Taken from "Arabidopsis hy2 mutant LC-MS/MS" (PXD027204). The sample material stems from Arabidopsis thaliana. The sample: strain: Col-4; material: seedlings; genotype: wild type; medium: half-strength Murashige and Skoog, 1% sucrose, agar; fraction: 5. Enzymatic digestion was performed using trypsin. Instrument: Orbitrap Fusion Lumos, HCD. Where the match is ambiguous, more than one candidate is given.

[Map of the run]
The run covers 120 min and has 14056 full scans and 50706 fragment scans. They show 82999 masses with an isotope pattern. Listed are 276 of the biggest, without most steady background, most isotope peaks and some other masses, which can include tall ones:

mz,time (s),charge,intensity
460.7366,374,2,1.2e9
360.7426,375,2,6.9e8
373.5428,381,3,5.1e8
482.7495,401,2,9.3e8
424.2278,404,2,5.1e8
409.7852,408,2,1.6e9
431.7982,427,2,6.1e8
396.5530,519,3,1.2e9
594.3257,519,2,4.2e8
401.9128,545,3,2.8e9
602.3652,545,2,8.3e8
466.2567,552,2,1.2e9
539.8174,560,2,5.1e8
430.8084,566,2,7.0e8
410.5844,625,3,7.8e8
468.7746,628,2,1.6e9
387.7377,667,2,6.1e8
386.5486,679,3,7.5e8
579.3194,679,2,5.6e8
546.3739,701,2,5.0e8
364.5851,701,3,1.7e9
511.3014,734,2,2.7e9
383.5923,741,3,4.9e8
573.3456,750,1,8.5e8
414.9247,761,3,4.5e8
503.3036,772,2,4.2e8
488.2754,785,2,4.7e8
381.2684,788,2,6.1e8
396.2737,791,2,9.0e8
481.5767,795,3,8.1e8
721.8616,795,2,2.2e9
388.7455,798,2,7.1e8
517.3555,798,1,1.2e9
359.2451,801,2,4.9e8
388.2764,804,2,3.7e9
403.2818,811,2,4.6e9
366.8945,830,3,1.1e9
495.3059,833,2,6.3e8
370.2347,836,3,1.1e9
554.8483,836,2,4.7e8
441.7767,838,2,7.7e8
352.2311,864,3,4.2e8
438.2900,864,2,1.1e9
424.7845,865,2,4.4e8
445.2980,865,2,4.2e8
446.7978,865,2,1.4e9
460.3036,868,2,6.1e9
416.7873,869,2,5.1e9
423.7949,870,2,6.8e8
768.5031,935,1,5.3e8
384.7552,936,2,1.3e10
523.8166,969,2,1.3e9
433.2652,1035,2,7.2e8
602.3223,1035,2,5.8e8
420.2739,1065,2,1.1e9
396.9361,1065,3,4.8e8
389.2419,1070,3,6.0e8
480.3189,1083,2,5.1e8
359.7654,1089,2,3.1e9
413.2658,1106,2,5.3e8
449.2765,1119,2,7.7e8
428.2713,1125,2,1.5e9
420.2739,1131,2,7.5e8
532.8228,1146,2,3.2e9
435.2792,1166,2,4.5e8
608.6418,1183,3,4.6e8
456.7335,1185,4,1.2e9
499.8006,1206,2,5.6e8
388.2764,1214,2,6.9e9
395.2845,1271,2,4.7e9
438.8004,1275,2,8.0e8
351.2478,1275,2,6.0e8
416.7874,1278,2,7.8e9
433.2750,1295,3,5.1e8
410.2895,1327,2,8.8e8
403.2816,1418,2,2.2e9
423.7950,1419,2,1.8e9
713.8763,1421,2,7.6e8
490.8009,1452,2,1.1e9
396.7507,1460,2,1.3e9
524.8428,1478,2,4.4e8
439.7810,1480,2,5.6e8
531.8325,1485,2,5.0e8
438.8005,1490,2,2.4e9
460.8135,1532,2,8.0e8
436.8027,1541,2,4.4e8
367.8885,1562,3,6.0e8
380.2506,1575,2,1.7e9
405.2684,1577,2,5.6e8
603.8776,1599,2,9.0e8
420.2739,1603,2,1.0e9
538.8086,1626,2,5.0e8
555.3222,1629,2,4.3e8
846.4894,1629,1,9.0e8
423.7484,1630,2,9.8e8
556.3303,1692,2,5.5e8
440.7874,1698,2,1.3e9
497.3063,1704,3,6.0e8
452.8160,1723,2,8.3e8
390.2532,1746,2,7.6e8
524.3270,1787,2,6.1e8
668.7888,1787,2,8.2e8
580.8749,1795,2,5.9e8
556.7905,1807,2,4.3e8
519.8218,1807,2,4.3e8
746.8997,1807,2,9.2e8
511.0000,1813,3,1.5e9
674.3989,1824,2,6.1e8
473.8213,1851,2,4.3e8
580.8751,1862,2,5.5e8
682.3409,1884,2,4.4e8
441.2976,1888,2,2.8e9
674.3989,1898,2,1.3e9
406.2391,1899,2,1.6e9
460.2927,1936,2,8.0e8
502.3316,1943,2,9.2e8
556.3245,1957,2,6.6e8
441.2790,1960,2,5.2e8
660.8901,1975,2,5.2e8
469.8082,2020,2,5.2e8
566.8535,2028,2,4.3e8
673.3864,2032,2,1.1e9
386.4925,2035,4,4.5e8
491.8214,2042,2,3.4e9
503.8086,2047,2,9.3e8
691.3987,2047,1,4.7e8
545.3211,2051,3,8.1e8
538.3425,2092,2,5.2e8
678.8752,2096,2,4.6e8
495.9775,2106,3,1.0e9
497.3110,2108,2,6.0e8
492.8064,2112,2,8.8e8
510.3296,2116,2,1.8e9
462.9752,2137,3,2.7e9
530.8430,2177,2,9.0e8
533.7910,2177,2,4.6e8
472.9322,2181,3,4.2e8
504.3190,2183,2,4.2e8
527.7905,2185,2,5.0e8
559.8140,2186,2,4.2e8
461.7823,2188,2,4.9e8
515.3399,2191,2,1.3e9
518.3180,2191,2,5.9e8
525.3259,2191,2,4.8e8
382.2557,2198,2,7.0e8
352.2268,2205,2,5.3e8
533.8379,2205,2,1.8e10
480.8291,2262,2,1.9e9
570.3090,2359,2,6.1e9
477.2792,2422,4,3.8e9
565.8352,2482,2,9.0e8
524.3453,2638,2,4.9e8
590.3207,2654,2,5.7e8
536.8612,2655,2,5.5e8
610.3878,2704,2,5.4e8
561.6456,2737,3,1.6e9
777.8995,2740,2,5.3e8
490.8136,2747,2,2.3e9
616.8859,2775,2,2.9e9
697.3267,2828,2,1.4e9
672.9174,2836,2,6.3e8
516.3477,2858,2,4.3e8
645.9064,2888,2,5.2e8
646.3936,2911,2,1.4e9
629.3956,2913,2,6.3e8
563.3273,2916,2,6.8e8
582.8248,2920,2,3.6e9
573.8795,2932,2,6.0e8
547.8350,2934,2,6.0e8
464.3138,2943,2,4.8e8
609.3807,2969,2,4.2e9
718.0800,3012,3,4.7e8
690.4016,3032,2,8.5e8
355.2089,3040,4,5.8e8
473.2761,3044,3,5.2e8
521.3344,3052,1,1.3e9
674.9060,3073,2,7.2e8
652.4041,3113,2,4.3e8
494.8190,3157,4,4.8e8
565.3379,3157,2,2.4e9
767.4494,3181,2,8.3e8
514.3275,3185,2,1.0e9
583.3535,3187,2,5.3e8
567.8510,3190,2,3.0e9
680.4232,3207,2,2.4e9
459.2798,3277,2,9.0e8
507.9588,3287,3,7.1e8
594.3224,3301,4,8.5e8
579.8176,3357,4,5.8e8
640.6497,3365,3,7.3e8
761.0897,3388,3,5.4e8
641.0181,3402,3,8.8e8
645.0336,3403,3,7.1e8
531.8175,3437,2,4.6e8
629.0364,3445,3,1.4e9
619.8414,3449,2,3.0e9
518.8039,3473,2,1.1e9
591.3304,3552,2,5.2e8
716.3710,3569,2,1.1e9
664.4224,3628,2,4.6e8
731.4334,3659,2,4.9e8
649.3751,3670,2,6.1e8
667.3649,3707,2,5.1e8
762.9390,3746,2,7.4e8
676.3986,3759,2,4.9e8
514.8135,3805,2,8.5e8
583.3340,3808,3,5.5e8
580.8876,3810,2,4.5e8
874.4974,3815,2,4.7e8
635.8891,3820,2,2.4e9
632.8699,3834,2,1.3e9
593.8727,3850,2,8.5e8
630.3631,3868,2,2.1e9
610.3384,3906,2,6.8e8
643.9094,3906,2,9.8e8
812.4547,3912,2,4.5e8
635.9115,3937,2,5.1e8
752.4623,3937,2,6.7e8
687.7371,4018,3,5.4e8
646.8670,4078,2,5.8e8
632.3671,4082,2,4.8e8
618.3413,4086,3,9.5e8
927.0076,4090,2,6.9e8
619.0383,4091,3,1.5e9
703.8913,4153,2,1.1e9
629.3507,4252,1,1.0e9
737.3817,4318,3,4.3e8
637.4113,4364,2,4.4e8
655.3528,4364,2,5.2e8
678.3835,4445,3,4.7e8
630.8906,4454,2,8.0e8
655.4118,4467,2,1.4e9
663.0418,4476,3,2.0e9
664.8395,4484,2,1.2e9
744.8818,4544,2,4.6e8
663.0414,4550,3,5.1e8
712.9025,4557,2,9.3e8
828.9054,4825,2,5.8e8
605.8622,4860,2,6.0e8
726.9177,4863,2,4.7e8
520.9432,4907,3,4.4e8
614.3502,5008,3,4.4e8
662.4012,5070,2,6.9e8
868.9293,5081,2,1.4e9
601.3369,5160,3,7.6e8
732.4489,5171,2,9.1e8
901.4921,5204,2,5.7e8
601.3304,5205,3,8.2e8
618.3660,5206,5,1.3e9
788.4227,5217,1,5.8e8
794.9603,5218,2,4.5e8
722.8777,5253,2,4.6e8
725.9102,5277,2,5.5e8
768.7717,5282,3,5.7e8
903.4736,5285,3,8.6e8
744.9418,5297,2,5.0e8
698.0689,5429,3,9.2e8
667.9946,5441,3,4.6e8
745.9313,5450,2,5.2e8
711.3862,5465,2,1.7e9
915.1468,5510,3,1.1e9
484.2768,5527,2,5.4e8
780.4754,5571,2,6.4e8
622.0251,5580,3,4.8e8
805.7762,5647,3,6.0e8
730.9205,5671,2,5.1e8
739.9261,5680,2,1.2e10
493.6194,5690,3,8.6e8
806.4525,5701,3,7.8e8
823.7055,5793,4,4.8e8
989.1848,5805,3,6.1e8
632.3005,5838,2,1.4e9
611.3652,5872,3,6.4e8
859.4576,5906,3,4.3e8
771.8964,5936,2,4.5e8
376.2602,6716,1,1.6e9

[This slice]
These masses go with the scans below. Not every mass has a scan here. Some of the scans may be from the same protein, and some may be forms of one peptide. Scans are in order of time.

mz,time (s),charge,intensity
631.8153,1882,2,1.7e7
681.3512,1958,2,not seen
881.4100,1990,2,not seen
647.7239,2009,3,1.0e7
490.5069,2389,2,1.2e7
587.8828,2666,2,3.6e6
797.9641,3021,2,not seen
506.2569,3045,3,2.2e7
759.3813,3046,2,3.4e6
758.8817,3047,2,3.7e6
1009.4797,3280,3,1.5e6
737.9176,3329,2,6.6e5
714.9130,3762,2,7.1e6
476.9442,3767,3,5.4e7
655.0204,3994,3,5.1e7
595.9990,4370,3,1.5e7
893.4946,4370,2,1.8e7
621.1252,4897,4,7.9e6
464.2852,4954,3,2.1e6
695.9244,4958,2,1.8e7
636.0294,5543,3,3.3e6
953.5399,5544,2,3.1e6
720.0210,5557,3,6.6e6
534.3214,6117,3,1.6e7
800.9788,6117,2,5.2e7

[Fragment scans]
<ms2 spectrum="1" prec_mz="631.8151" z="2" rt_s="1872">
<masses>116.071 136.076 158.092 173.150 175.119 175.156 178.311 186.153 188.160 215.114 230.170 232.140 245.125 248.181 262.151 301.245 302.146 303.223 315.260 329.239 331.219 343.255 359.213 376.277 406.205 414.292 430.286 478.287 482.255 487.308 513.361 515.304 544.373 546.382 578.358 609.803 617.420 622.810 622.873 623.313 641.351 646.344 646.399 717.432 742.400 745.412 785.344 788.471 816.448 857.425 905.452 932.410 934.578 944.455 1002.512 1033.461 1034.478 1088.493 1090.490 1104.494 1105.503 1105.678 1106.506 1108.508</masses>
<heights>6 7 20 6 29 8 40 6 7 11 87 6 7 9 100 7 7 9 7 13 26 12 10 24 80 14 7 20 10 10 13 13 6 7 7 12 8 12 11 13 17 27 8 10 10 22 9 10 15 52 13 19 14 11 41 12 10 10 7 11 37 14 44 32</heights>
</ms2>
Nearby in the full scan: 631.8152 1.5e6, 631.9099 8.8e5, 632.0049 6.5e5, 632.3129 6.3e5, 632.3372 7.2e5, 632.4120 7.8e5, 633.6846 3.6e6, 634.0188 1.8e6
Proposed sequence: (tmt)-TFYTDSSGR
P(correct): 99%
Labelled peaks: 136.076 (imm. Y), 158.092 (y1-17), 175.119 (y1), 215.114 (y2-17), 230.170 (whole tag), 232.140 (y2), 302.146 (y3-17), 303.223 (a1), 331.219 (b1), 406.205 (y4), 478.287 (b2), 622.810 (parent-18(2+)), 623.313 (parent-18(2+) isotope), 641.351 (b3), 742.400 (b4), 785.344 (y7), 857.425 (b5), 932.410 (y8), 944.455 (b6)
Another precursor seems to contribute: (tmt)-EGVMVAADSR, 2+, precursor 632.33. Ions: 262.151 (y2), 515.304 (b3), 646.344 (b4), 745.412 (b5), 816.448 (b6), 905.452 (y9), 1002.512 (b8)

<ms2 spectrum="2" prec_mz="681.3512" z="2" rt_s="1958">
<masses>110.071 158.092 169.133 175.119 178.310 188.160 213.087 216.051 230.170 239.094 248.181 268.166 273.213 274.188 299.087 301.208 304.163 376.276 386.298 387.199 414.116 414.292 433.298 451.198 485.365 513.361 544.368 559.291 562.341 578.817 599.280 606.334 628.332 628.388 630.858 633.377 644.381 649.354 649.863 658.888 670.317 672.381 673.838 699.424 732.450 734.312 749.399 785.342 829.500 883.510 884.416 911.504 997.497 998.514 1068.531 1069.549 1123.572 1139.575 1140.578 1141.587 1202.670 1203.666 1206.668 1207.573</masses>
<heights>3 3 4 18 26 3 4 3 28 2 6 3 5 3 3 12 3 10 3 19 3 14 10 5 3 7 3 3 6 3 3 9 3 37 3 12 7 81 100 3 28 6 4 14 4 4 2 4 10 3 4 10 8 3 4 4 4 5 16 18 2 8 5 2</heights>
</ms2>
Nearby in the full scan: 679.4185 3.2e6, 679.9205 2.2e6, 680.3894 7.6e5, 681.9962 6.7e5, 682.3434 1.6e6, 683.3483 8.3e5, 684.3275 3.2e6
Proposed sequence: (tmt)-ALVDAPDM(ox)ER
P(correct): 99%
Labelled peaks: 158.092 (y1-17), 175.119 (y1), 230.170 (whole tag), 273.213 (a1), 301.208 (b1), 304.163 (y2), 386.298 (a2), 387.199 (y3-64), 414.292 (b2), 451.198 (y3), 485.365 (a3), 513.361 (b3), 599.280 (y5-64), 628.388 (b4), 649.354 (parent-64(2+)), 670.317 (y6-64), 699.424 (b5), 734.312 (y6), 785.342 (y7-64), 883.510 (a7), 884.416 (y8-64), 911.504 (b7), 997.497 (y9-64)

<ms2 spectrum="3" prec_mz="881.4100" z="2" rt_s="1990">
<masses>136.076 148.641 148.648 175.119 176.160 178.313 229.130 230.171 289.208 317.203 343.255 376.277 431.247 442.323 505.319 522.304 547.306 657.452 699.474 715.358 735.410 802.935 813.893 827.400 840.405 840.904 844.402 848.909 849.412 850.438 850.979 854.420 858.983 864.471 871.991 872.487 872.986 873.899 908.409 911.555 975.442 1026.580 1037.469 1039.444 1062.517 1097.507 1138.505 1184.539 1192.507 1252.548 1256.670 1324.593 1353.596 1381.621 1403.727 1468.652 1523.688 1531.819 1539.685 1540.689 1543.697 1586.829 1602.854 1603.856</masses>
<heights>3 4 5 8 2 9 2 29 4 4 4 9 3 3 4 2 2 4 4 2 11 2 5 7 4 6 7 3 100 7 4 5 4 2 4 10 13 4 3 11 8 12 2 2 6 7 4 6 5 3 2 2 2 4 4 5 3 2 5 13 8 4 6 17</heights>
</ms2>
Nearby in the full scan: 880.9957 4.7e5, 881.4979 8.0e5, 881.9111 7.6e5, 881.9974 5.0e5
Proposed sequence: (tmt)-SGGM(ox)SNEMYNTVAR
P(correct): 90%
Labelled peaks: 136.076 (imm. Y), 175.119 (y1), 229.130 (y2-17), 230.171 (whole tag), 289.208 (a1), 317.203 (b1), 431.247 (b3), 715.358 (b6-64), 844.402 (b7-64), 849.412 (parent-64(2+)), 854.420 (y7), 975.442 (b8-64), 1039.444 (b8), 1097.507 (y9), 1138.505 (b9-64), 1184.539 (y10), 1252.548 (b10-64), 1324.593 (y12-64), 1353.596 (b11-64), 1381.621 (y13-64)
Another precursor seems to contribute: (tmt)-LVTRPDDTEEK(tmt), 2+, precursor 881.00. Ions: 376.277 (y1), 442.323 (b2), 505.319 (y2), 699.474 (b4), 735.410 (y4), 850.438 (y5), 911.555 (b6), 1026.580 (b7), 1062.517 (y7), 1256.670 (b9)

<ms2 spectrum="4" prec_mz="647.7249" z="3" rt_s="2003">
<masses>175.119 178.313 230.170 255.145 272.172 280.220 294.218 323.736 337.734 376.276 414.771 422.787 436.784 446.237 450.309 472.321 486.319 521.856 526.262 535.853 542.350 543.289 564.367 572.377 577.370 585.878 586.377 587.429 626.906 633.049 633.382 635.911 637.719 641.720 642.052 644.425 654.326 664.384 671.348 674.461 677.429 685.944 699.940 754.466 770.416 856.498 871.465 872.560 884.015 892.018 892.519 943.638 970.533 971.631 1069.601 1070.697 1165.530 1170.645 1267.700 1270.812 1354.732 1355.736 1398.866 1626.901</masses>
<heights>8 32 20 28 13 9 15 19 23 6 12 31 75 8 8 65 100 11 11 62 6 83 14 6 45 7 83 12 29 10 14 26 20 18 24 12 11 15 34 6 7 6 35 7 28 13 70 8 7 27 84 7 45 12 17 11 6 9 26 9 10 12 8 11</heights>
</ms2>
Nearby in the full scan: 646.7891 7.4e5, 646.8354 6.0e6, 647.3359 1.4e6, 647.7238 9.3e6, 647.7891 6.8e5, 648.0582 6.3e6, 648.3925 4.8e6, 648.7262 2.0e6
Proposed sequence: (tmt)-K(tmt)SPTVVTVQPSSPR
P(correct): 99%
Labelled peaks: 175.119 (y1), 230.170 (whole tag), 255.145 (y2-17), 272.172 (y2), 294.218 (b1(2+)), 337.734 (b2(2+)), 436.784 (b4(2+)), 446.237 (y4), 486.319 (b5(2+)), 526.262 (y5-17), 535.853 (b6(2+)), 543.289 (y5), 577.370 (b7-18(2+)), 586.377 (b7(2+)), 587.429 (b1), 626.906 (b8-18(2+)), 635.911 (b8(2+)), 641.720 (parent-18(3+)), 642.052 (parent-17(3+)), 654.326 (y6-17), 671.348 (y6), 674.461 (b2), 699.940 (b9(2+)), 770.416 (y7), 871.465 (y8), 872.560 (b4), 943.638 (a5), 970.533 (y9), 971.631 (b5), 1069.601 (y10), 1070.697 (b6), 1170.645 (y11), 1267.700 (y12), 1270.812 (b8), 1354.732 (y13), 1355.736 (y13 isotope), 1398.866 (b9)

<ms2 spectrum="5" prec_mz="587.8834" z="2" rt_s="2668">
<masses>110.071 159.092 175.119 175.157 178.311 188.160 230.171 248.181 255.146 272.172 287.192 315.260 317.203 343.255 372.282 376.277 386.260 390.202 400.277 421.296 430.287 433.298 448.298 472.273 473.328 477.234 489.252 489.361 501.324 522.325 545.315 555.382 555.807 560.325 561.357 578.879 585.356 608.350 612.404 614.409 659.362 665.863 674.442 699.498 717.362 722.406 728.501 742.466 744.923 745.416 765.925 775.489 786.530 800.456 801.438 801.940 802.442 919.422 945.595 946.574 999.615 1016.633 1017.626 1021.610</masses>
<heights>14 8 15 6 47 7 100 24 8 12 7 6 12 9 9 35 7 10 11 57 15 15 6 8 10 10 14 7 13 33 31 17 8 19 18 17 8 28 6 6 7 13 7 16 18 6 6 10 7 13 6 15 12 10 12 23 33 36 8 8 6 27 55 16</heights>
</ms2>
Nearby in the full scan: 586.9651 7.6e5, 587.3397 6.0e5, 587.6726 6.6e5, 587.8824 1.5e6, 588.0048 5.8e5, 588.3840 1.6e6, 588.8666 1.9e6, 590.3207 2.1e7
Proposed sequence: (tmt)-GLTIQGK(tmt)
P(correct): 99%
Labelled peaks: 230.171 (whole tag), 287.192 (b1), 372.282 (a2), 376.277 (y1), 400.277 (b2), 433.298 (y2), 473.328 (a3), 501.324 (b3), 561.357 (y3), 578.879 (parent-18(2+)), 614.409 (b4), 674.442 (y4), 742.466 (b5), 775.489 (y5)

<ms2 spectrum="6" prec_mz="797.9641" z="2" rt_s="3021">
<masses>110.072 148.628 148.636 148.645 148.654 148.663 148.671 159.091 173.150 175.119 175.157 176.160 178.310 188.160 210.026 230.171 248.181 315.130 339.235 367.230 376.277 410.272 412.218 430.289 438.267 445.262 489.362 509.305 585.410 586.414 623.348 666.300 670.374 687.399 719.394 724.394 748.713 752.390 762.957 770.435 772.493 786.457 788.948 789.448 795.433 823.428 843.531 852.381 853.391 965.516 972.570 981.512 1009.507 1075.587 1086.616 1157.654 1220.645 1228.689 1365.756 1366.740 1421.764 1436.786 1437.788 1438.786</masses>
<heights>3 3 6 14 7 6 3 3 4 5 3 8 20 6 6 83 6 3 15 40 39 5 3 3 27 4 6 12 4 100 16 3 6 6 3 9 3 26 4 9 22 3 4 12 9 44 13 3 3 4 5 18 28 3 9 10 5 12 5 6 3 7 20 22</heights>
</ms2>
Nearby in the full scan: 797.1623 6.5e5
Proposed sequence: (tmt)-HAANEAWPLK(tmt)
P(correct): 99%
Labelled peaks: 110.072 (imm. H), 159.091 (imm. W), 230.171 (whole tag), 315.130 (int(ANE)), 339.235 (a1), 367.230 (b1), 376.277 (y1), 410.272 (a2), 412.218 (b6(2+)), 438.267 (b2), 489.362 (y2), 509.305 (b3), 586.414 (y3), 623.348 (b4), 724.394 (a5), 752.390 (b5), 772.493 (y4), 789.448 (parent-17(2+)), 795.433 (a6), 823.428 (b6), 843.531 (y5), 972.570 (y6), 981.512 (a7), 1009.507 (b7), 1086.616 (y7), 1157.654 (y8), 1228.689 (y9)

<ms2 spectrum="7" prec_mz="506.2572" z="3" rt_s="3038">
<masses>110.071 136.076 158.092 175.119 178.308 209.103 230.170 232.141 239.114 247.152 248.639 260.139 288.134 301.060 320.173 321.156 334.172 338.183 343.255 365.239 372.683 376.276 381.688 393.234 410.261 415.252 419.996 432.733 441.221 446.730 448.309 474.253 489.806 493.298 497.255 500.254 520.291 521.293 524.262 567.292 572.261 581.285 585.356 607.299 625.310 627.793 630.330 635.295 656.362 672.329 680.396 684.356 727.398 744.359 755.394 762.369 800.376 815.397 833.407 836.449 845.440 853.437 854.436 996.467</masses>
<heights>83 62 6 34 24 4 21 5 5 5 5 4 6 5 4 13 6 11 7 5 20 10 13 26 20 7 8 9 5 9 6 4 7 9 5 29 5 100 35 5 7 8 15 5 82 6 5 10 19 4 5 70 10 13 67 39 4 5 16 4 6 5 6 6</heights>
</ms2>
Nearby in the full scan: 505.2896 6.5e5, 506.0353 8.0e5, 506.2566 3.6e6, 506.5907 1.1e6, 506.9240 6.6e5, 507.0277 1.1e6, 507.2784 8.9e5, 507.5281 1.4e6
Proposed sequence: (tmt)-YQYAHTWYR
P(correct): 99%
Labelled peaks: 110.071 (imm. H), 136.076 (imm. Y), 158.092 (y1-17), 175.119 (y1), 209.103 (int(AH)), 230.170 (whole tag), 239.114 (int(HT)), 260.139 (int(TW-28)), 288.134 (int(TW)), 320.173 (y2-18), 321.156 (y2-17), 338.183 (y2), 365.239 (a1), 372.683 (y5-18(2+)), 381.688 (y5(2+)), 393.234 (b1), 446.730 (b5(2+)), 493.298 (a2), 497.255 (b6(2+)), 500.254 (parent-18(3+)), 521.293 (b2), 524.262 (y3), 581.285 (b7-18(2+)), 607.299 (y4-18), 625.310 (y4), 656.362 (a3), 684.356 (b3), 727.398 (a4), 744.359 (y5-18), 755.394 (b4), 762.369 (y5), 815.397 (y6-18), 833.407 (y6), 996.467 (y7)

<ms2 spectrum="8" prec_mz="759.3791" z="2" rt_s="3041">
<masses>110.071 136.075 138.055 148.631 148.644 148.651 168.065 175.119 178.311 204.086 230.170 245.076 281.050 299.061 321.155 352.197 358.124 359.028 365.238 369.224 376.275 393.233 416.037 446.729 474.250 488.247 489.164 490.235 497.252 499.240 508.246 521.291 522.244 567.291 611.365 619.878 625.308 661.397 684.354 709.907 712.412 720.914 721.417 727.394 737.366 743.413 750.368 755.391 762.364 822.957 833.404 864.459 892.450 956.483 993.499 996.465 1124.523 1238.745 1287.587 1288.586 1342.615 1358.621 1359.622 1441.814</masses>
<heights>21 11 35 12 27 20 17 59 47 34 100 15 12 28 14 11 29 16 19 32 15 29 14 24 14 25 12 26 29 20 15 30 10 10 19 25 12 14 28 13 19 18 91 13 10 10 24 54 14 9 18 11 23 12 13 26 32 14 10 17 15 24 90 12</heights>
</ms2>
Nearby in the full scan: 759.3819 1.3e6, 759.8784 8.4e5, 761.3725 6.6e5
Proposed sequence: (tmt)-YQYAHTWYR picked at isotope +1
P(correct): 90%
Labelled peaks: 110.071 (imm. H), 136.075 (imm. Y), 175.119 (y1), 230.170 (whole tag), 321.155 (y2-17), 365.238 (a1), 393.233 (b1), 446.729 (b5(2+)), 488.247 (b6-18(2+)), 497.252 (b6(2+)), 521.291 (b2), 625.308 (y4), 684.354 (b3), 727.394 (a4), 750.368 (parent-17(2+)), 755.391 (b4), 762.364 (y5), 833.404 (y6), 864.459 (a5), 892.450 (b5), 993.499 (b6), 996.465 (y7), 1124.523 (y8)

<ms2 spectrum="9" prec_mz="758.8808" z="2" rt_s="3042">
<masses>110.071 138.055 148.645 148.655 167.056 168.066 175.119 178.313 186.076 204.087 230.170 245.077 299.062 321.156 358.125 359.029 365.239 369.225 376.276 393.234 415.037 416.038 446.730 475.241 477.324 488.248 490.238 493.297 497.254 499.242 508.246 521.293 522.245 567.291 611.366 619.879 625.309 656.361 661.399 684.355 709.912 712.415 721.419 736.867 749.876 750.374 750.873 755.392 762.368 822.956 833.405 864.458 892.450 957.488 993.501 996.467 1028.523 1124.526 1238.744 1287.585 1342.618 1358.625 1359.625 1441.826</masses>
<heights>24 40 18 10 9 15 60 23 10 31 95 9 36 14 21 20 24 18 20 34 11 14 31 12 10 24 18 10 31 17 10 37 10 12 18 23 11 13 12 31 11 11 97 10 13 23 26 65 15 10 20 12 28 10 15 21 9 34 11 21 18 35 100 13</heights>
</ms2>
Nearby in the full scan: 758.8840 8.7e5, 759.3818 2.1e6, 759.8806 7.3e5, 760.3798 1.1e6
The same neutral mass as scan 7, at another charge and at about the same time. The peaks in common include scan 7's b4, b5(2+), b6(2+), y1, y4, y5, y6 and y7.
Proposed sequence: (tmt)-YQYAHTWYR
P(correct): 99%
Labelled peaks: 110.071 (imm. H), 175.119 (y1), 230.170 (whole tag), 321.156 (y2-17), 365.239 (a1), 393.234 (b1), 446.730 (b5(2+)), 488.248 (b6-18(2+)), 493.297 (a2), 497.254 (b6(2+)), 521.293 (b2), 625.309 (y4), 656.361 (a3), 684.355 (b3), 749.876 (parent-18(2+)), 750.374 (parent-17(2+)), 750.873 (parent-17(2+) isotope), 755.392 (b4), 762.368 (y5), 833.405 (y6), 864.458 (a5), 892.450 (b5), 993.501 (b6), 996.467 (y7), 1124.526 (y8)

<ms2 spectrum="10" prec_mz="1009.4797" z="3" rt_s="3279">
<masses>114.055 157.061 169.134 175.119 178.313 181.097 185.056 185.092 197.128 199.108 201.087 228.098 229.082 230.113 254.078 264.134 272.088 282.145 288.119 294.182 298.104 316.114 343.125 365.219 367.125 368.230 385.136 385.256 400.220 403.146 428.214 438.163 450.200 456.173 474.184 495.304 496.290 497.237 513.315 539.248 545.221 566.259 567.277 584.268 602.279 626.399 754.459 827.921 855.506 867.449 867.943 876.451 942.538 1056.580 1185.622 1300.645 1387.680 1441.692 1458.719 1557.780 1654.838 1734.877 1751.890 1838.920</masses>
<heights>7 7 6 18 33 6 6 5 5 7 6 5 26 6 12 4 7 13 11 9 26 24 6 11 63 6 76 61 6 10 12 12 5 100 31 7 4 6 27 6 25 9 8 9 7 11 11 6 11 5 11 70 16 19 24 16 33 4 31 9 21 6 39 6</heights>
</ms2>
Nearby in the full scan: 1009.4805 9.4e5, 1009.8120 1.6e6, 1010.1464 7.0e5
Proposed sequence: (ac)-ADSSAAEPTTGASSPPVASDENSTQIQPIR
P(correct): 99%
Labelled peaks: 114.055 (b1), 169.134 (int(PV-28)), 175.119 (y1), 181.097 (int(PT-18)), 185.092 (int(SP)), 197.128 (int(PV)), 199.108 (int(PT)), 201.087 (a2), 229.082 (b2), 230.113 (int(TQ)), 264.134 (int(SPP-18)), 282.145 (int(SPP)), 288.119 (a3), 294.182 (int(PPV)), 298.104 (b3-18), 316.114 (b3), 365.219 (int(PPVA)), 368.230 (y3-17), 385.136 (b4-18), 385.256 (y3), 403.146 (b4), 428.214 (int(PTTGA)), 456.173 (b5-18), 474.184 (b5), 495.304 (y4-18), 496.290 (y4-17), 513.315 (y4), 545.221 (b6), 567.277 (int(PPVASD)), 626.399 (y5), 754.459 (y6), 827.921 (y15(2+)), 855.506 (y7), 867.449 (y16-18(2+)), 867.943 (y16-17(2+)), 876.451 (y16(2+)), 942.538 (y8), 1056.580 (y9), 1185.622 (y10), 1300.645 (y11), 1387.680 (y12), 1441.692 (y13-17), 1458.719 (y13), 1557.780 (y14), 1654.838 (y15), 1734.877 (y16-17), 1751.890 (y16), 1838.920 (y17)

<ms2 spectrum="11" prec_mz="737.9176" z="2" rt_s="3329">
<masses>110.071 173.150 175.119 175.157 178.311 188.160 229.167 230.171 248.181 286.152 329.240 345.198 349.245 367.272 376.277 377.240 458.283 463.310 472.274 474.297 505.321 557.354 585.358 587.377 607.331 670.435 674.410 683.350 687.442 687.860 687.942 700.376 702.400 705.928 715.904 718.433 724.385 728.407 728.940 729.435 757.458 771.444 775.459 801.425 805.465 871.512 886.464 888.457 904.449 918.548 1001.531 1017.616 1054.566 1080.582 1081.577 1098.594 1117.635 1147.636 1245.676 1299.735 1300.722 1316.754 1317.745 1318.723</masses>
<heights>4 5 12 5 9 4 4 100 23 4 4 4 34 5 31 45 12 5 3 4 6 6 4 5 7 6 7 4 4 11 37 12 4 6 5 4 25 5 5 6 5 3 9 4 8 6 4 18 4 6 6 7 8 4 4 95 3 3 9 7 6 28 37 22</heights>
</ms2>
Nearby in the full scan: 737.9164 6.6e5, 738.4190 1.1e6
Proposed sequence: (tmt)-FPISTPTAGAQR
P(correct): 99%
Labelled peaks: 175.119 (y1), 230.171 (whole tag), 286.152 (y2-17), 349.245 (a1), 377.240 (b1), 474.297 (b2), 587.377 (b3), 674.410 (b4), 683.350 (y7-17), 700.376 (y7), 775.459 (b5), 801.425 (y8), 888.457 (y9), 1080.582 (y11-18), 1081.577 (y11-17), 1098.594 (y11), 1300.722 (b11)

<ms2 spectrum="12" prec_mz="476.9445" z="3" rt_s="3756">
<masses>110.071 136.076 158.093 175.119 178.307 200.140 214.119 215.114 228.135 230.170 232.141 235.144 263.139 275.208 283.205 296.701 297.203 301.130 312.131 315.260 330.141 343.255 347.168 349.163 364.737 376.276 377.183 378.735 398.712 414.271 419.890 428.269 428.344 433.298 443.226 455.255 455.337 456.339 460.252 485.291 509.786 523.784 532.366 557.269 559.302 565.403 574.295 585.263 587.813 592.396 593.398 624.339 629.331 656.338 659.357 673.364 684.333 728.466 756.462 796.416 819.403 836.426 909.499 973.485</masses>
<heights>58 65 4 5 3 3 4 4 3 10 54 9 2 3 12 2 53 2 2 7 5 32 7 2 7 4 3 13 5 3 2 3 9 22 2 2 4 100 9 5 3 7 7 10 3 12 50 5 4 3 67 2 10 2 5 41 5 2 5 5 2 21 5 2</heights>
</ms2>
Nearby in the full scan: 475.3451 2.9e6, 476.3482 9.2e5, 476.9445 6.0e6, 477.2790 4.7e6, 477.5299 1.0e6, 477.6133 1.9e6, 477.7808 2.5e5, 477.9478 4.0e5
Proposed sequence: (tmt)-LIHYVNLDGR
P(correct): 99%
Labelled peaks: 110.071 (imm. H), 136.076 (imm. Y), 158.093 (y1-17), 175.119 (y1), 200.140 (int(NL-28)), 214.119 (int(VN)), 215.114 (y2-17), 228.135 (int(NL)), 230.170 (whole tag), 232.141 (y2), 235.144 (int(YV-28)), 263.139 (int(YV)), 297.203 (b3(2+)), 301.130 (int(HY)), 315.260 (a1), 330.141 (y3-17), 343.255 (b1), 347.168 (y3), 377.183 (int(YVN)), 378.735 (b4(2+)), 428.269 (b5(2+)), 428.344 (a2), 443.226 (y4-17), 456.339 (b2), 460.252 (y4), 485.291 (b6(2+)), 557.269 (y5-17), 565.403 (a3), 574.295 (y5), 593.398 (b3), 656.338 (y6-17), 673.364 (y6), 728.466 (a4), 756.462 (b4), 819.403 (y7-17), 836.426 (y7), 973.485 (y8)
Another precursor seems to contribute: (tmt)-LSGGDHIHAGTVVGK(tmt), 4+, precursor 477.28. Ions: 376.276 (y1), 433.298 (y2), 532.366 (y3), 659.357 (b5), 796.416 (b6), 909.499 (b7)

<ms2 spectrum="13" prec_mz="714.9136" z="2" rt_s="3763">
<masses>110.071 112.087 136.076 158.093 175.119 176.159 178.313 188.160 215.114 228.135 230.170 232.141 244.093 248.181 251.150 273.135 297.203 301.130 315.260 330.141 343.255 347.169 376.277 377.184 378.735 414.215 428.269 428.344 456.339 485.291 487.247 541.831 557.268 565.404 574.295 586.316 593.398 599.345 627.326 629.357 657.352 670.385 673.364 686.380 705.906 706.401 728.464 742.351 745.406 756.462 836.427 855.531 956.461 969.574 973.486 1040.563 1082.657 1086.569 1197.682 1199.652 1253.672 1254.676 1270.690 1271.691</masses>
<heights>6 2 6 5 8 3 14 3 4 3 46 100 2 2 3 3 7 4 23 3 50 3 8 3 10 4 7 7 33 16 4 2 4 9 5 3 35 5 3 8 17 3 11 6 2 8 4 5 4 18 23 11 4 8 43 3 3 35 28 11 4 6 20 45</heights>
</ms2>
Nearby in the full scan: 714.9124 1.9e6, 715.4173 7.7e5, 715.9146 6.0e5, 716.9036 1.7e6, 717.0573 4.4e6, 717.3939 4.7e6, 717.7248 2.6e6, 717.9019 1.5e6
Same neutral mass as scan 12, in a different charge state and at about the same time. Recurring here: scan 12's b6(2+), y1, y2, y3, y5, y6, y7 and y8.
Proposed sequence: (tmt)-LIHYVNLDGR
P(correct): 99%
Labelled peaks: 110.071 (imm. H), 112.087 (imm. R-17), 136.076 (imm. Y), 158.093 (y1-17), 175.119 (y1), 215.114 (y2-17), 228.135 (int(NL)), 230.170 (whole tag), 232.141 (y2), 251.150 (int(IH)), 273.135 (int(HY-28)), 301.130 (int(HY)), 315.260 (a1), 330.141 (y3-17), 343.255 (b1), 347.169 (y3), 377.184 (int(YVN)), 414.215 (int(IHY)), 428.269 (b5(2+)), 428.344 (a2), 456.339 (b2), 485.291 (b6(2+)), 487.247 (y8(2+)), 541.831 (b7(2+)), 557.268 (y5-17), 565.404 (a3), 574.295 (y5), 593.398 (b3), 599.345 (b8(2+)), 673.364 (y6), 705.906 (parent-18(2+)), 706.401 (parent-17(2+)), 728.464 (a4), 756.462 (b4), 836.427 (y7), 855.531 (b5), 956.461 (y8-17), 969.574 (b6), 973.486 (y8), 1082.657 (b7), 1086.569 (y9), 1197.682 (b8)

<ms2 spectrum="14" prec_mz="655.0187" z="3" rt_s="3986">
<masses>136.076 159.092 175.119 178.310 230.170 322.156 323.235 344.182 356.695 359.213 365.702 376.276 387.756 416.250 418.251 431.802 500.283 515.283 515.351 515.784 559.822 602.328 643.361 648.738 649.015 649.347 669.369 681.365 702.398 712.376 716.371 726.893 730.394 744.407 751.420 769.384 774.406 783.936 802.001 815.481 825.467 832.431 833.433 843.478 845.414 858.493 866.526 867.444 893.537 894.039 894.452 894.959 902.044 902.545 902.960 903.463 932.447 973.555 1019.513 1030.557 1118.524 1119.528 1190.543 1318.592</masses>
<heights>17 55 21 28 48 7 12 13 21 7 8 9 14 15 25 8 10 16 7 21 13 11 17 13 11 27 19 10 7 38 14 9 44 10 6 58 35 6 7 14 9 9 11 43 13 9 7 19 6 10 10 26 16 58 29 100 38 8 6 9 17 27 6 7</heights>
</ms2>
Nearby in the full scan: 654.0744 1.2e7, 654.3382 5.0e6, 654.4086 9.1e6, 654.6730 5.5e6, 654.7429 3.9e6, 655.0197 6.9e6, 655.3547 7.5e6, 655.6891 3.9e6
Proposed sequence: (tmt)-WWNEQSEEIK(tmt)R
P(correct): 99%
Labelled peaks: 159.092 (imm. W), 175.119 (y1), 230.170 (whole tag), 323.235 (y3(2+)), 387.756 (y4(2+)), 416.250 (b1), 515.351 (y2-17), 559.822 (y7(2+)), 602.328 (b2), 649.015 (parent-18(3+)), 649.347 (parent-17(3+)), 681.365 (y9(2+)), 716.371 (b3), 774.406 (y10(2+)), 845.414 (b4), 973.555 (y6-17), 1318.592 (b8)

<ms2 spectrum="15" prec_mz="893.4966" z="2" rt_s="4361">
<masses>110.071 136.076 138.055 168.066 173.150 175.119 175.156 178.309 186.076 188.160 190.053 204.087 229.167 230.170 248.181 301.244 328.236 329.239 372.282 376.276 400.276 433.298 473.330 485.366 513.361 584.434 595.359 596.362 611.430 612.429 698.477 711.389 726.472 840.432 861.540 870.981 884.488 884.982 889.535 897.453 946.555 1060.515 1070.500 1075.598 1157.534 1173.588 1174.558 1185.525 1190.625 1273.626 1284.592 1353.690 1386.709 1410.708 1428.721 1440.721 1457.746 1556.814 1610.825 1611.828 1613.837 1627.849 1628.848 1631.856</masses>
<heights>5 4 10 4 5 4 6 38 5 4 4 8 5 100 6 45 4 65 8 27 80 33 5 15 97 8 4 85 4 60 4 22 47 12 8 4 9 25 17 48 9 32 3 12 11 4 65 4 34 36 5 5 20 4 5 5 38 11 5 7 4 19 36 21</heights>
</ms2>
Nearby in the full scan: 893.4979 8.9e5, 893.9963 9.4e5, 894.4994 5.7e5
Proposed sequence: (tmt)-VALVNYGEDYGK(tmt)
P(correct): 99%
Labelled peaks: 136.076 (imm. Y), 230.170 (whole tag), 301.244 (a1), 329.239 (b1), 372.282 (a2), 376.276 (y1), 400.276 (b2), 433.298 (y2), 485.366 (a3), 513.361 (b3), 584.434 (a4), 596.362 (y3), 612.429 (b4), 698.477 (a5), 711.389 (y4), 726.472 (b5), 840.432 (y5), 861.540 (a6), 884.488 (parent-18(2+)), 884.982 (parent-17(2+)), 889.535 (b6), 897.453 (y6), 946.555 (b7), 1060.515 (y7), 1075.598 (b8), 1157.534 (y8-17), 1174.558 (y8), 1190.625 (b9), 1273.626 (y9), 1353.690 (b10), 1386.709 (y10), 1410.708 (b11), 1440.721 (y11-17), 1457.746 (y11)

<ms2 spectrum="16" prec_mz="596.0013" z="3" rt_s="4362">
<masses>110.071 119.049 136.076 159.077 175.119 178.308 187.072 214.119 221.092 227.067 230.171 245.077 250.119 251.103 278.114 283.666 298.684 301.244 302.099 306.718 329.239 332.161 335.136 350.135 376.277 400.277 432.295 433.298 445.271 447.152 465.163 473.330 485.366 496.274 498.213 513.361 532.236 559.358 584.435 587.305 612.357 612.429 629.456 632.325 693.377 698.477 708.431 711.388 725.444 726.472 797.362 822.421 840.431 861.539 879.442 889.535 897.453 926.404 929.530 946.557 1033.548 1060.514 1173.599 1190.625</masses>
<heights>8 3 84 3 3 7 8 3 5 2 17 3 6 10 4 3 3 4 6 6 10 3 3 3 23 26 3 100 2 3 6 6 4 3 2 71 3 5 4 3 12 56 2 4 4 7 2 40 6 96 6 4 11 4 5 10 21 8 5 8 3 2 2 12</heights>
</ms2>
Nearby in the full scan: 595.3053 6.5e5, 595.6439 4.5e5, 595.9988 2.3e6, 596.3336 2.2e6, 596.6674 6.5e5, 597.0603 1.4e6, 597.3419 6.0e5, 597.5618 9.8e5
Same neutral mass as scan 15, at another charge and at about the same time. Shared peaks include scan 15's b7, b9, y1, y2, y4, y5, y6 and y7.
Proposed sequence: (tmt)-VALVNYGEDYGK(tmt)
P(correct): 99%
Labelled peaks: 136.076 (imm. Y), 159.077 (int(GE-28)), 187.072 (int(GE)), 214.119 (int(VN)), 221.092 (int(YG)), 227.067 (int(ED-18)), 230.171 (whole tag), 245.077 (int(ED)), 250.119 (int(NY-28)), 278.114 (int(NY)), 298.684 (y3(2+)), 301.244 (a1), 302.099 (int(GED)), 329.239 (b1), 335.136 (int(NYG)), 350.135 (int(YGE)), 376.277 (y1), 400.277 (b2), 433.298 (y2), 465.163 (int(YGED)), 485.366 (a3), 513.361 (b3), 584.435 (a4), 612.429 (b4), 693.377 (y4-18), 698.477 (a5), 711.388 (y4), 726.472 (b5), 822.421 (y5-18), 840.431 (y5), 861.539 (a6), 879.442 (y6-18), 889.535 (b6), 897.453 (y6), 929.530 (b7-17), 946.557 (b7), 1060.514 (y7), 1173.599 (b9-17), 1190.625 (b9)
Another precursor seems to contribute: (tmt)-GIPDIHEAIDC(cam)YR, 3+, precursor 596.64. Ions: 175.119 (y1), 498.213 (y3), 612.357 (b4), 725.444 (b5), 797.362 (y6), 926.404 (y7)

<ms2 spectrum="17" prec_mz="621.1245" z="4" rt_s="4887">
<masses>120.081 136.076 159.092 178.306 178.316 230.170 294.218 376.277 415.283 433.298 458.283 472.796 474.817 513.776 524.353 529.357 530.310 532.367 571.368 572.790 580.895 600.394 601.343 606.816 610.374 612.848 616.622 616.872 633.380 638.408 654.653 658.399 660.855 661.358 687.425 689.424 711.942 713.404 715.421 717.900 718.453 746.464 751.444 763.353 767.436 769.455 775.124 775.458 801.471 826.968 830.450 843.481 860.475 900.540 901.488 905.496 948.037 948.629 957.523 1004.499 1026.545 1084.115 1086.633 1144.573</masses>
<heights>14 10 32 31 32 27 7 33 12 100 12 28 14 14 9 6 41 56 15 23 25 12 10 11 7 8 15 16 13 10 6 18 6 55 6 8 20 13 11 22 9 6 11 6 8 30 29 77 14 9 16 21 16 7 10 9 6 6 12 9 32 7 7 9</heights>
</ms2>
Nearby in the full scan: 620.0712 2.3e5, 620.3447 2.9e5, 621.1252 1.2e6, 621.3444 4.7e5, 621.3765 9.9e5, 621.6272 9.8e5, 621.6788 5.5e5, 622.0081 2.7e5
Proposed sequence: (tmt)-K(tmt)LEDDFDIVTNK(tmt)K(tmt)
P(correct): 99%
Labelled peaks: 120.081 (imm. F), 230.170 (whole tag), 294.218 (b1(2+)), 376.277 (y1), 415.283 (b3(2+)), 472.796 (b4(2+)), 474.817 (y4(2+)), 524.353 (y5(2+)), 530.310 (b5(2+)), 580.895 (y6(2+)), 616.622 (parent-18(4+)), 616.872 (parent-17(4+)), 638.408 (y7(2+)), 661.358 (b7(2+)), 711.942 (y8(2+)), 717.900 (b8(2+)), 767.436 (b9(2+)), 769.455 (y9(2+)), 826.968 (y10(2+)), 948.037 (y12(2+)), 948.629 (y4)

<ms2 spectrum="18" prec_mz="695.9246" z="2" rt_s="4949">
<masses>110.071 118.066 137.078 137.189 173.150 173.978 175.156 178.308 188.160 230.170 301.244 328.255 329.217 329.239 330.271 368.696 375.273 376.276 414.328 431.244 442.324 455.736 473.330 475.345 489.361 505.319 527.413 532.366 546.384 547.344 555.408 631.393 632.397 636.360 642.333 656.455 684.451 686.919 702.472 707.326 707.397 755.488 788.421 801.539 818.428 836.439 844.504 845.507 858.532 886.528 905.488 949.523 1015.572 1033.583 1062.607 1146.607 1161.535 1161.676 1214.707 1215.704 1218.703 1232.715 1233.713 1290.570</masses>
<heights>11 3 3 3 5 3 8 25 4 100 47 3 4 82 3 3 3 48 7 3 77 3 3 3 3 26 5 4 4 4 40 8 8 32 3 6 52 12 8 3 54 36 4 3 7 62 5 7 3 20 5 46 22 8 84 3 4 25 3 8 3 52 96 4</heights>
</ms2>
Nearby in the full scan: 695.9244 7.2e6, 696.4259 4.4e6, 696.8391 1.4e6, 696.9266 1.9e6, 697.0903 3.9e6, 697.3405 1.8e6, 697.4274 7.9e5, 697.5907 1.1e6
Proposed sequence: (tmt)-VLIEAMEK(tmt)
P(correct): 99%
Labelled peaks: 230.170 (whole tag), 301.244 (a1), 329.239 (b1), 376.276 (y1), 414.328 (a2), 442.324 (b2), 505.319 (y2), 527.413 (a3), 555.408 (b3), 636.360 (y3), 656.455 (a4), 684.451 (b4), 686.919 (parent-18(2+)), 707.397 (y4), 755.488 (b5), 818.428 (y5-18), 836.439 (y5), 858.532 (a6), 886.528 (b6), 949.523 (y6), 1015.572 (b7), 1062.607 (y7)

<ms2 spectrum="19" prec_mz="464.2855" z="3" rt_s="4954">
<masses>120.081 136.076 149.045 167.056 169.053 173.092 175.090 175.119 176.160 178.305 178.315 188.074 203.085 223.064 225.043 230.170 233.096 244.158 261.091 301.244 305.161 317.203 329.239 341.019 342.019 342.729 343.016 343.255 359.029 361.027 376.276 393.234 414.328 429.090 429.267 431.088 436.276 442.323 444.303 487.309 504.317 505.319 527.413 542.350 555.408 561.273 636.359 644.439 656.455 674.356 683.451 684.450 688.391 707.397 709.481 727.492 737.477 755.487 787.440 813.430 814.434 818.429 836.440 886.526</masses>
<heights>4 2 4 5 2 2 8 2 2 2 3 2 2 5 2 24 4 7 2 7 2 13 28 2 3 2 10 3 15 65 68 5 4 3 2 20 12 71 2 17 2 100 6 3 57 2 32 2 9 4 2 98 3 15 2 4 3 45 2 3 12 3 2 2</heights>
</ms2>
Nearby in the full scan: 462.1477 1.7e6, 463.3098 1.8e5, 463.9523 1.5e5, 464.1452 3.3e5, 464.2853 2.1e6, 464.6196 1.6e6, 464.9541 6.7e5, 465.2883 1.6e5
The same neutral mass as scan 18, in a different charge state and at about the same time. Recurring here: scan 18's b4, b5, b6, y1, y2, y3, y4 and y5.
Proposed sequence: (tmt)-VLIEAMEK(tmt)
P(correct): 99%
Labelled peaks: 175.090 (int(AM-28)), 203.085 (int(AM)), 230.170 (whole tag), 233.096 (int(ME-28)), 244.158 (y2-18(2+)), 261.091 (int(ME)), 301.244 (a1), 329.239 (b1), 376.276 (y1), 414.328 (a2), 442.323 (b2), 487.309 (y2-18), 505.319 (y2), 527.413 (a3), 555.408 (b3), 636.359 (y3), 656.455 (a4), 684.450 (b4), 707.397 (y4), 727.492 (a5), 737.477 (b5-18), 755.487 (b5), 818.429 (y5-18), 836.440 (y5), 886.526 (b6)

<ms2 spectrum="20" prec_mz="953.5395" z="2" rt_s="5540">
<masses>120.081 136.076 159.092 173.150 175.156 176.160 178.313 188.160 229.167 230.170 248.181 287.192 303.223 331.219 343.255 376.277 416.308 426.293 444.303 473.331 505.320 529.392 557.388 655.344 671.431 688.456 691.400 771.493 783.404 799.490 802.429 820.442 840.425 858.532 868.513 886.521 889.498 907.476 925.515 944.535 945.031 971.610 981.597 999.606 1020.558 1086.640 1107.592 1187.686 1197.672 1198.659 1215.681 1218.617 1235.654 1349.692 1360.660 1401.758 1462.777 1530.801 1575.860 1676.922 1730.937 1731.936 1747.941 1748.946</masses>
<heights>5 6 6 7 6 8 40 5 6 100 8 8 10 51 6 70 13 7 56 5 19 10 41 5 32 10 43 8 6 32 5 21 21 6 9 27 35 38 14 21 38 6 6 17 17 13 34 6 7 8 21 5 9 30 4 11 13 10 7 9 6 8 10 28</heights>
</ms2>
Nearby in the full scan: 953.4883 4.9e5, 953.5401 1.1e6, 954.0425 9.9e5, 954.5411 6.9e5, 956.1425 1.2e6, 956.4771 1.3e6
Proposed sequence: (tmt)-TLLNQSLSEWEK(tmt)
P(correct): 99%
Labelled peaks: 159.092 (imm. W), 230.170 (whole tag), 303.223 (a1), 331.219 (b1), 376.277 (y1), 416.308 (a2), 426.293 (b2-18), 444.303 (b2), 505.320 (y2), 529.392 (a3), 557.388 (b3), 671.431 (b4), 691.400 (y3), 771.493 (a5), 799.490 (b5), 802.429 (y4-18), 820.442 (y4), 858.532 (a6), 868.513 (b6-18), 886.521 (b6), 907.476 (y5), 944.535 (parent-18(2+)), 945.031 (parent-17(2+)), 971.610 (a7), 981.597 (b7-18), 999.606 (b7), 1020.558 (y6), 1086.640 (b8), 1107.592 (y7), 1187.686 (a9), 1197.672 (b9-18), 1198.659 (b9-17), 1215.681 (b9), 1218.617 (y8-17), 1235.654 (y8), 1349.692 (y9), 1401.758 (b10), 1462.777 (y10), 1530.801 (b11), 1575.860 (y11)

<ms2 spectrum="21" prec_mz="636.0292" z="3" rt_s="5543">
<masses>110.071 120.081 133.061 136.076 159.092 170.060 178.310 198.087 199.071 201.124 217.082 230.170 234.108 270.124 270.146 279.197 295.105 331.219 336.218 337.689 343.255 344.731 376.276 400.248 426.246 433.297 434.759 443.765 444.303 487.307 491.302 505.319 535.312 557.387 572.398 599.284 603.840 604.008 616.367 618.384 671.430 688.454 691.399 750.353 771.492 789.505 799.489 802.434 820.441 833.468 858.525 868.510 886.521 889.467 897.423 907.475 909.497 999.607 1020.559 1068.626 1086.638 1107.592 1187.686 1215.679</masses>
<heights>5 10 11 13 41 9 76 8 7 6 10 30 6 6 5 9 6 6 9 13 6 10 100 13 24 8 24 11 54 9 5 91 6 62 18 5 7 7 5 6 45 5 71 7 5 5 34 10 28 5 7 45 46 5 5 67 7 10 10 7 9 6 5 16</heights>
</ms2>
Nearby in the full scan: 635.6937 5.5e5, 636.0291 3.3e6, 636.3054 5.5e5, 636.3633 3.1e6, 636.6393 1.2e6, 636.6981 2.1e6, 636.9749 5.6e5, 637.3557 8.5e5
The same neutral mass as scan 20, in a different charge state and at about the same time. Shared peaks include that scan's b9, y1, y2, y3, y4, y5, y6 and y7.
Proposed sequence: (tmt)-TLLNQSLSEWEK(tmt)
P(correct): 99%
Labelled peaks: 159.092 (imm. W), 199.071 (int(SE-18)), 201.124 (int(SL)), 217.082 (int(SE)), 230.170 (whole tag), 331.219 (b1), 337.689 (y3-17(2+)), 376.276 (y1), 444.303 (b2), 487.307 (y2-18), 505.319 (y2), 557.387 (b3), 671.430 (b4), 691.399 (y3), 771.492 (a5), 799.489 (b5), 802.434 (y4-18), 820.441 (y4), 858.525 (a6), 868.510 (b6-18), 886.521 (b6), 889.467 (y5-18), 907.475 (y5), 999.607 (b7), 1020.559 (y6), 1068.626 (b8-18), 1086.638 (b8), 1107.592 (y7), 1187.686 (a9), 1215.679 (b9)

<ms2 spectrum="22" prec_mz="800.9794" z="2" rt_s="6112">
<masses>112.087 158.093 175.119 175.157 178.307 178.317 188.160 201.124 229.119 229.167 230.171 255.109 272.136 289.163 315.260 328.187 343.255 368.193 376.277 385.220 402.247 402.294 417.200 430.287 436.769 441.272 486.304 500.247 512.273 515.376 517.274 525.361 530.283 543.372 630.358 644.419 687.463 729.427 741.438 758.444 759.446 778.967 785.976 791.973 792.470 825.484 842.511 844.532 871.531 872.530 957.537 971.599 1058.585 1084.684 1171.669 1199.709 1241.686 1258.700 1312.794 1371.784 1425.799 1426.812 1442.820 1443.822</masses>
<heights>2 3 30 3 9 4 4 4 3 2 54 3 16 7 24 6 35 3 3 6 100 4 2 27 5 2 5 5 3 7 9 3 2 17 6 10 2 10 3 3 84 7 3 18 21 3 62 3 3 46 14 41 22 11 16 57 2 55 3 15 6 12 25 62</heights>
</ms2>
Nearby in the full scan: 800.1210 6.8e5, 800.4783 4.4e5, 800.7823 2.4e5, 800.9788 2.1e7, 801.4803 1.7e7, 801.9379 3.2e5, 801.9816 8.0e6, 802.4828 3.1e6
Proposed sequence: (tmt)-LSLTDIVIDINR
P(correct): 99%
Labelled peaks: 112.087 (imm. R-17), 158.093 (y1-17), 175.119 (y1), 201.124 (int(SL)), 229.119 (int(DI)), 230.171 (whole tag), 272.136 (y2-17), 289.163 (y2), 315.260 (a1), 328.187 (int(DIV)), 343.255 (b1), 385.220 (y3-17), 402.247 (y3), 402.294 (a2), 417.200 (int(SLTD)), 430.287 (b2), 441.272 (int(DIVI)), 500.247 (y4-17), 515.376 (a3), 517.274 (y4), 525.361 (b3-18), 543.372 (b3), 630.358 (y5), 644.419 (b4), 729.427 (y6), 741.438 (b5-18), 759.446 (b5), 791.973 (parent-18(2+)), 792.470 (parent-17(2+)), 825.484 (y7-17), 842.511 (y7), 844.532 (a6), 872.530 (b6), 957.537 (y8), 971.599 (b7), 1058.585 (y9), 1084.684 (b8), 1171.669 (y10), 1199.709 (b9), 1241.686 (y11-17), 1258.700 (y11), 1312.794 (b10)

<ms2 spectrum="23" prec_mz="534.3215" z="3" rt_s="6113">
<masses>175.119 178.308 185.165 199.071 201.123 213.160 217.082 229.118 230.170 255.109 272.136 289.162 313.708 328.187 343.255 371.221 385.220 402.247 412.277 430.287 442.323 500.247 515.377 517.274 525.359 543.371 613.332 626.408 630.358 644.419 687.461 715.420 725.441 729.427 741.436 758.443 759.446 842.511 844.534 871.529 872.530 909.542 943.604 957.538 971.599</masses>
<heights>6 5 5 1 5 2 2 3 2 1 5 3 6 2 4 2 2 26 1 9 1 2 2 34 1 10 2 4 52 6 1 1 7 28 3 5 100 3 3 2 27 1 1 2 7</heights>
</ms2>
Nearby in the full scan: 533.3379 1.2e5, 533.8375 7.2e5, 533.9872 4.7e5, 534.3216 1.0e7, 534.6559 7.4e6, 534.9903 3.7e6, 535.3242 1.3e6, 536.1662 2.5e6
Same neutral mass as scan 22, at another charge and at about the same time. Recurring here: that scan's y1, y2, y3, y4, y5, y6, y7 and y8.
Proposed sequence: (tmt)-LSLTDIVIDINR
P(correct): 99%
Labelled peaks: 175.119 (y1), 185.165 (int(IV-28)), 199.071 (int(TD-18)), 201.123 (int(SL)), 213.160 (int(IV)), 217.082 (int(TD)), 229.118 (int(DI)), 230.170 (whole tag), 272.136 (y2-17), 289.162 (y2), 328.187 (int(DIV)), 343.255 (b1), 385.220 (y3-17), 402.247 (y3), 412.277 (b2-18), 430.287 (b2), 500.247 (y4-17), 515.377 (a3), 517.274 (y4), 525.359 (b3-18), 543.371 (b3), 613.332 (y5-17), 626.408 (b4-18), 630.358 (y5), 644.419 (b4), 729.427 (y6), 741.436 (b5-18), 759.446 (b5), 842.511 (y7), 844.534 (a6), 872.530 (b6), 943.604 (a7), 957.538 (y8), 971.599 (b7)

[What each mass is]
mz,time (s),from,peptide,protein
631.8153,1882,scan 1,(tmt)-TFYTDSSGR,At5g13980
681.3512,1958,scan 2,(tmt)-ALVDAPDM(ox)ER,RPL14A (or a close relative)
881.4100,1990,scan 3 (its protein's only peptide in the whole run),(tmt)-SGGM(ox)SNEMYNTVAR,ACLB-2 (rests on one peptide)
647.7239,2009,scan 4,(tmt)-K(tmt)SPTVVTVQPSSPR,hypothetical protein (A0A7G2DQ29)
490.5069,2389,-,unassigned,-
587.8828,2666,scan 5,(tmt)-GLTIQGK(tmt),At5g13980 (or a close relative)
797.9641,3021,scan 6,(tmt)-HAANEAWPLK(tmt),At5g13980
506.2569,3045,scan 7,(tmt)-YQYAHTWYR,At5g13980
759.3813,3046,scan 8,(tmt)-YQYAHTWYR picked at isotope +1,At5g13980
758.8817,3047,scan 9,(tmt)-YQYAHTWYR,At5g13980
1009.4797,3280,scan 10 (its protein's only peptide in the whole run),(ac)-ADSSAAEPTTGASSPPVASDENSTQIQPIR,TIM22-1 (rests on one peptide)
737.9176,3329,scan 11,(tmt)-FPISTPTAGAQR,hypothetical protein (A0A7G2DQ29)
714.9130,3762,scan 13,(tmt)-LIHYVNLDGR,At5g13980
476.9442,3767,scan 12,(tmt)-LIHYVNLDGR,At5g13980
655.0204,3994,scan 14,(tmt)-WWNEQSEEIK(tmt)R,At5g13980
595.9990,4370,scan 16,(tmt)-VALVNYGEDYGK(tmt),RPL14A
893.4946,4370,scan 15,(tmt)-VALVNYGEDYGK(tmt),RPL14A
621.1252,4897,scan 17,(tmt)-K(tmt)LEDDFDIVTNK(tmt)K(tmt),hypothetical protein (A0A7G2DQ29)
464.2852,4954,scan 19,(tmt)-VLIEAMEK(tmt),RPL14A
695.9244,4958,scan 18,(tmt)-VLIEAMEK(tmt),RPL14A
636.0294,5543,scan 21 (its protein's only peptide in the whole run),(tmt)-TLLNQSLSEWEK(tmt),TRI (or a close relative) (rests on one peptide)
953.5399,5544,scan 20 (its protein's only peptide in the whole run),(tmt)-TLLNQSLSEWEK(tmt),TRI (or a close relative) (rests on one peptide)
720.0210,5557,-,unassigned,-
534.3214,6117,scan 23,(tmt)-LSLTDIVIDINR,RPL14A (or a close relative)
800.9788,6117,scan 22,(tmt)-LSLTDIVIDINR,RPL14A (or a close relative)

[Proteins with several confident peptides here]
- Scans 1, 5, 6, 7, 8, 9, 12, 13 and 14: 6 peptides of Probable alpha-mannosidase At5g13980 (At5g13980, Q8LPJ3). These scans cover residues 101-111, 295-303, 308-317, 333-342, 735-743 and 834-840 of its 1024 residues. 1 of the peptides could also come from a close relative.
- Scans 2, 15, 16, 18, 19, 22 and 23: 4 peptides of Large ribosomal subunit protein eL14z (RPL14A, Q9SIM4). These scans cover residues 12-23, 36-45, 53-64 and 70-77 of its 134 residues. 2 of the peptides could also come from a close relative.
- Scans 4, 11 and 17: 3 peptides of hypothetical protein (AT9943_LOCUS960, A0A7G2DQ29). These scans cover residues 329-354 and 419-431 of its 558 residues.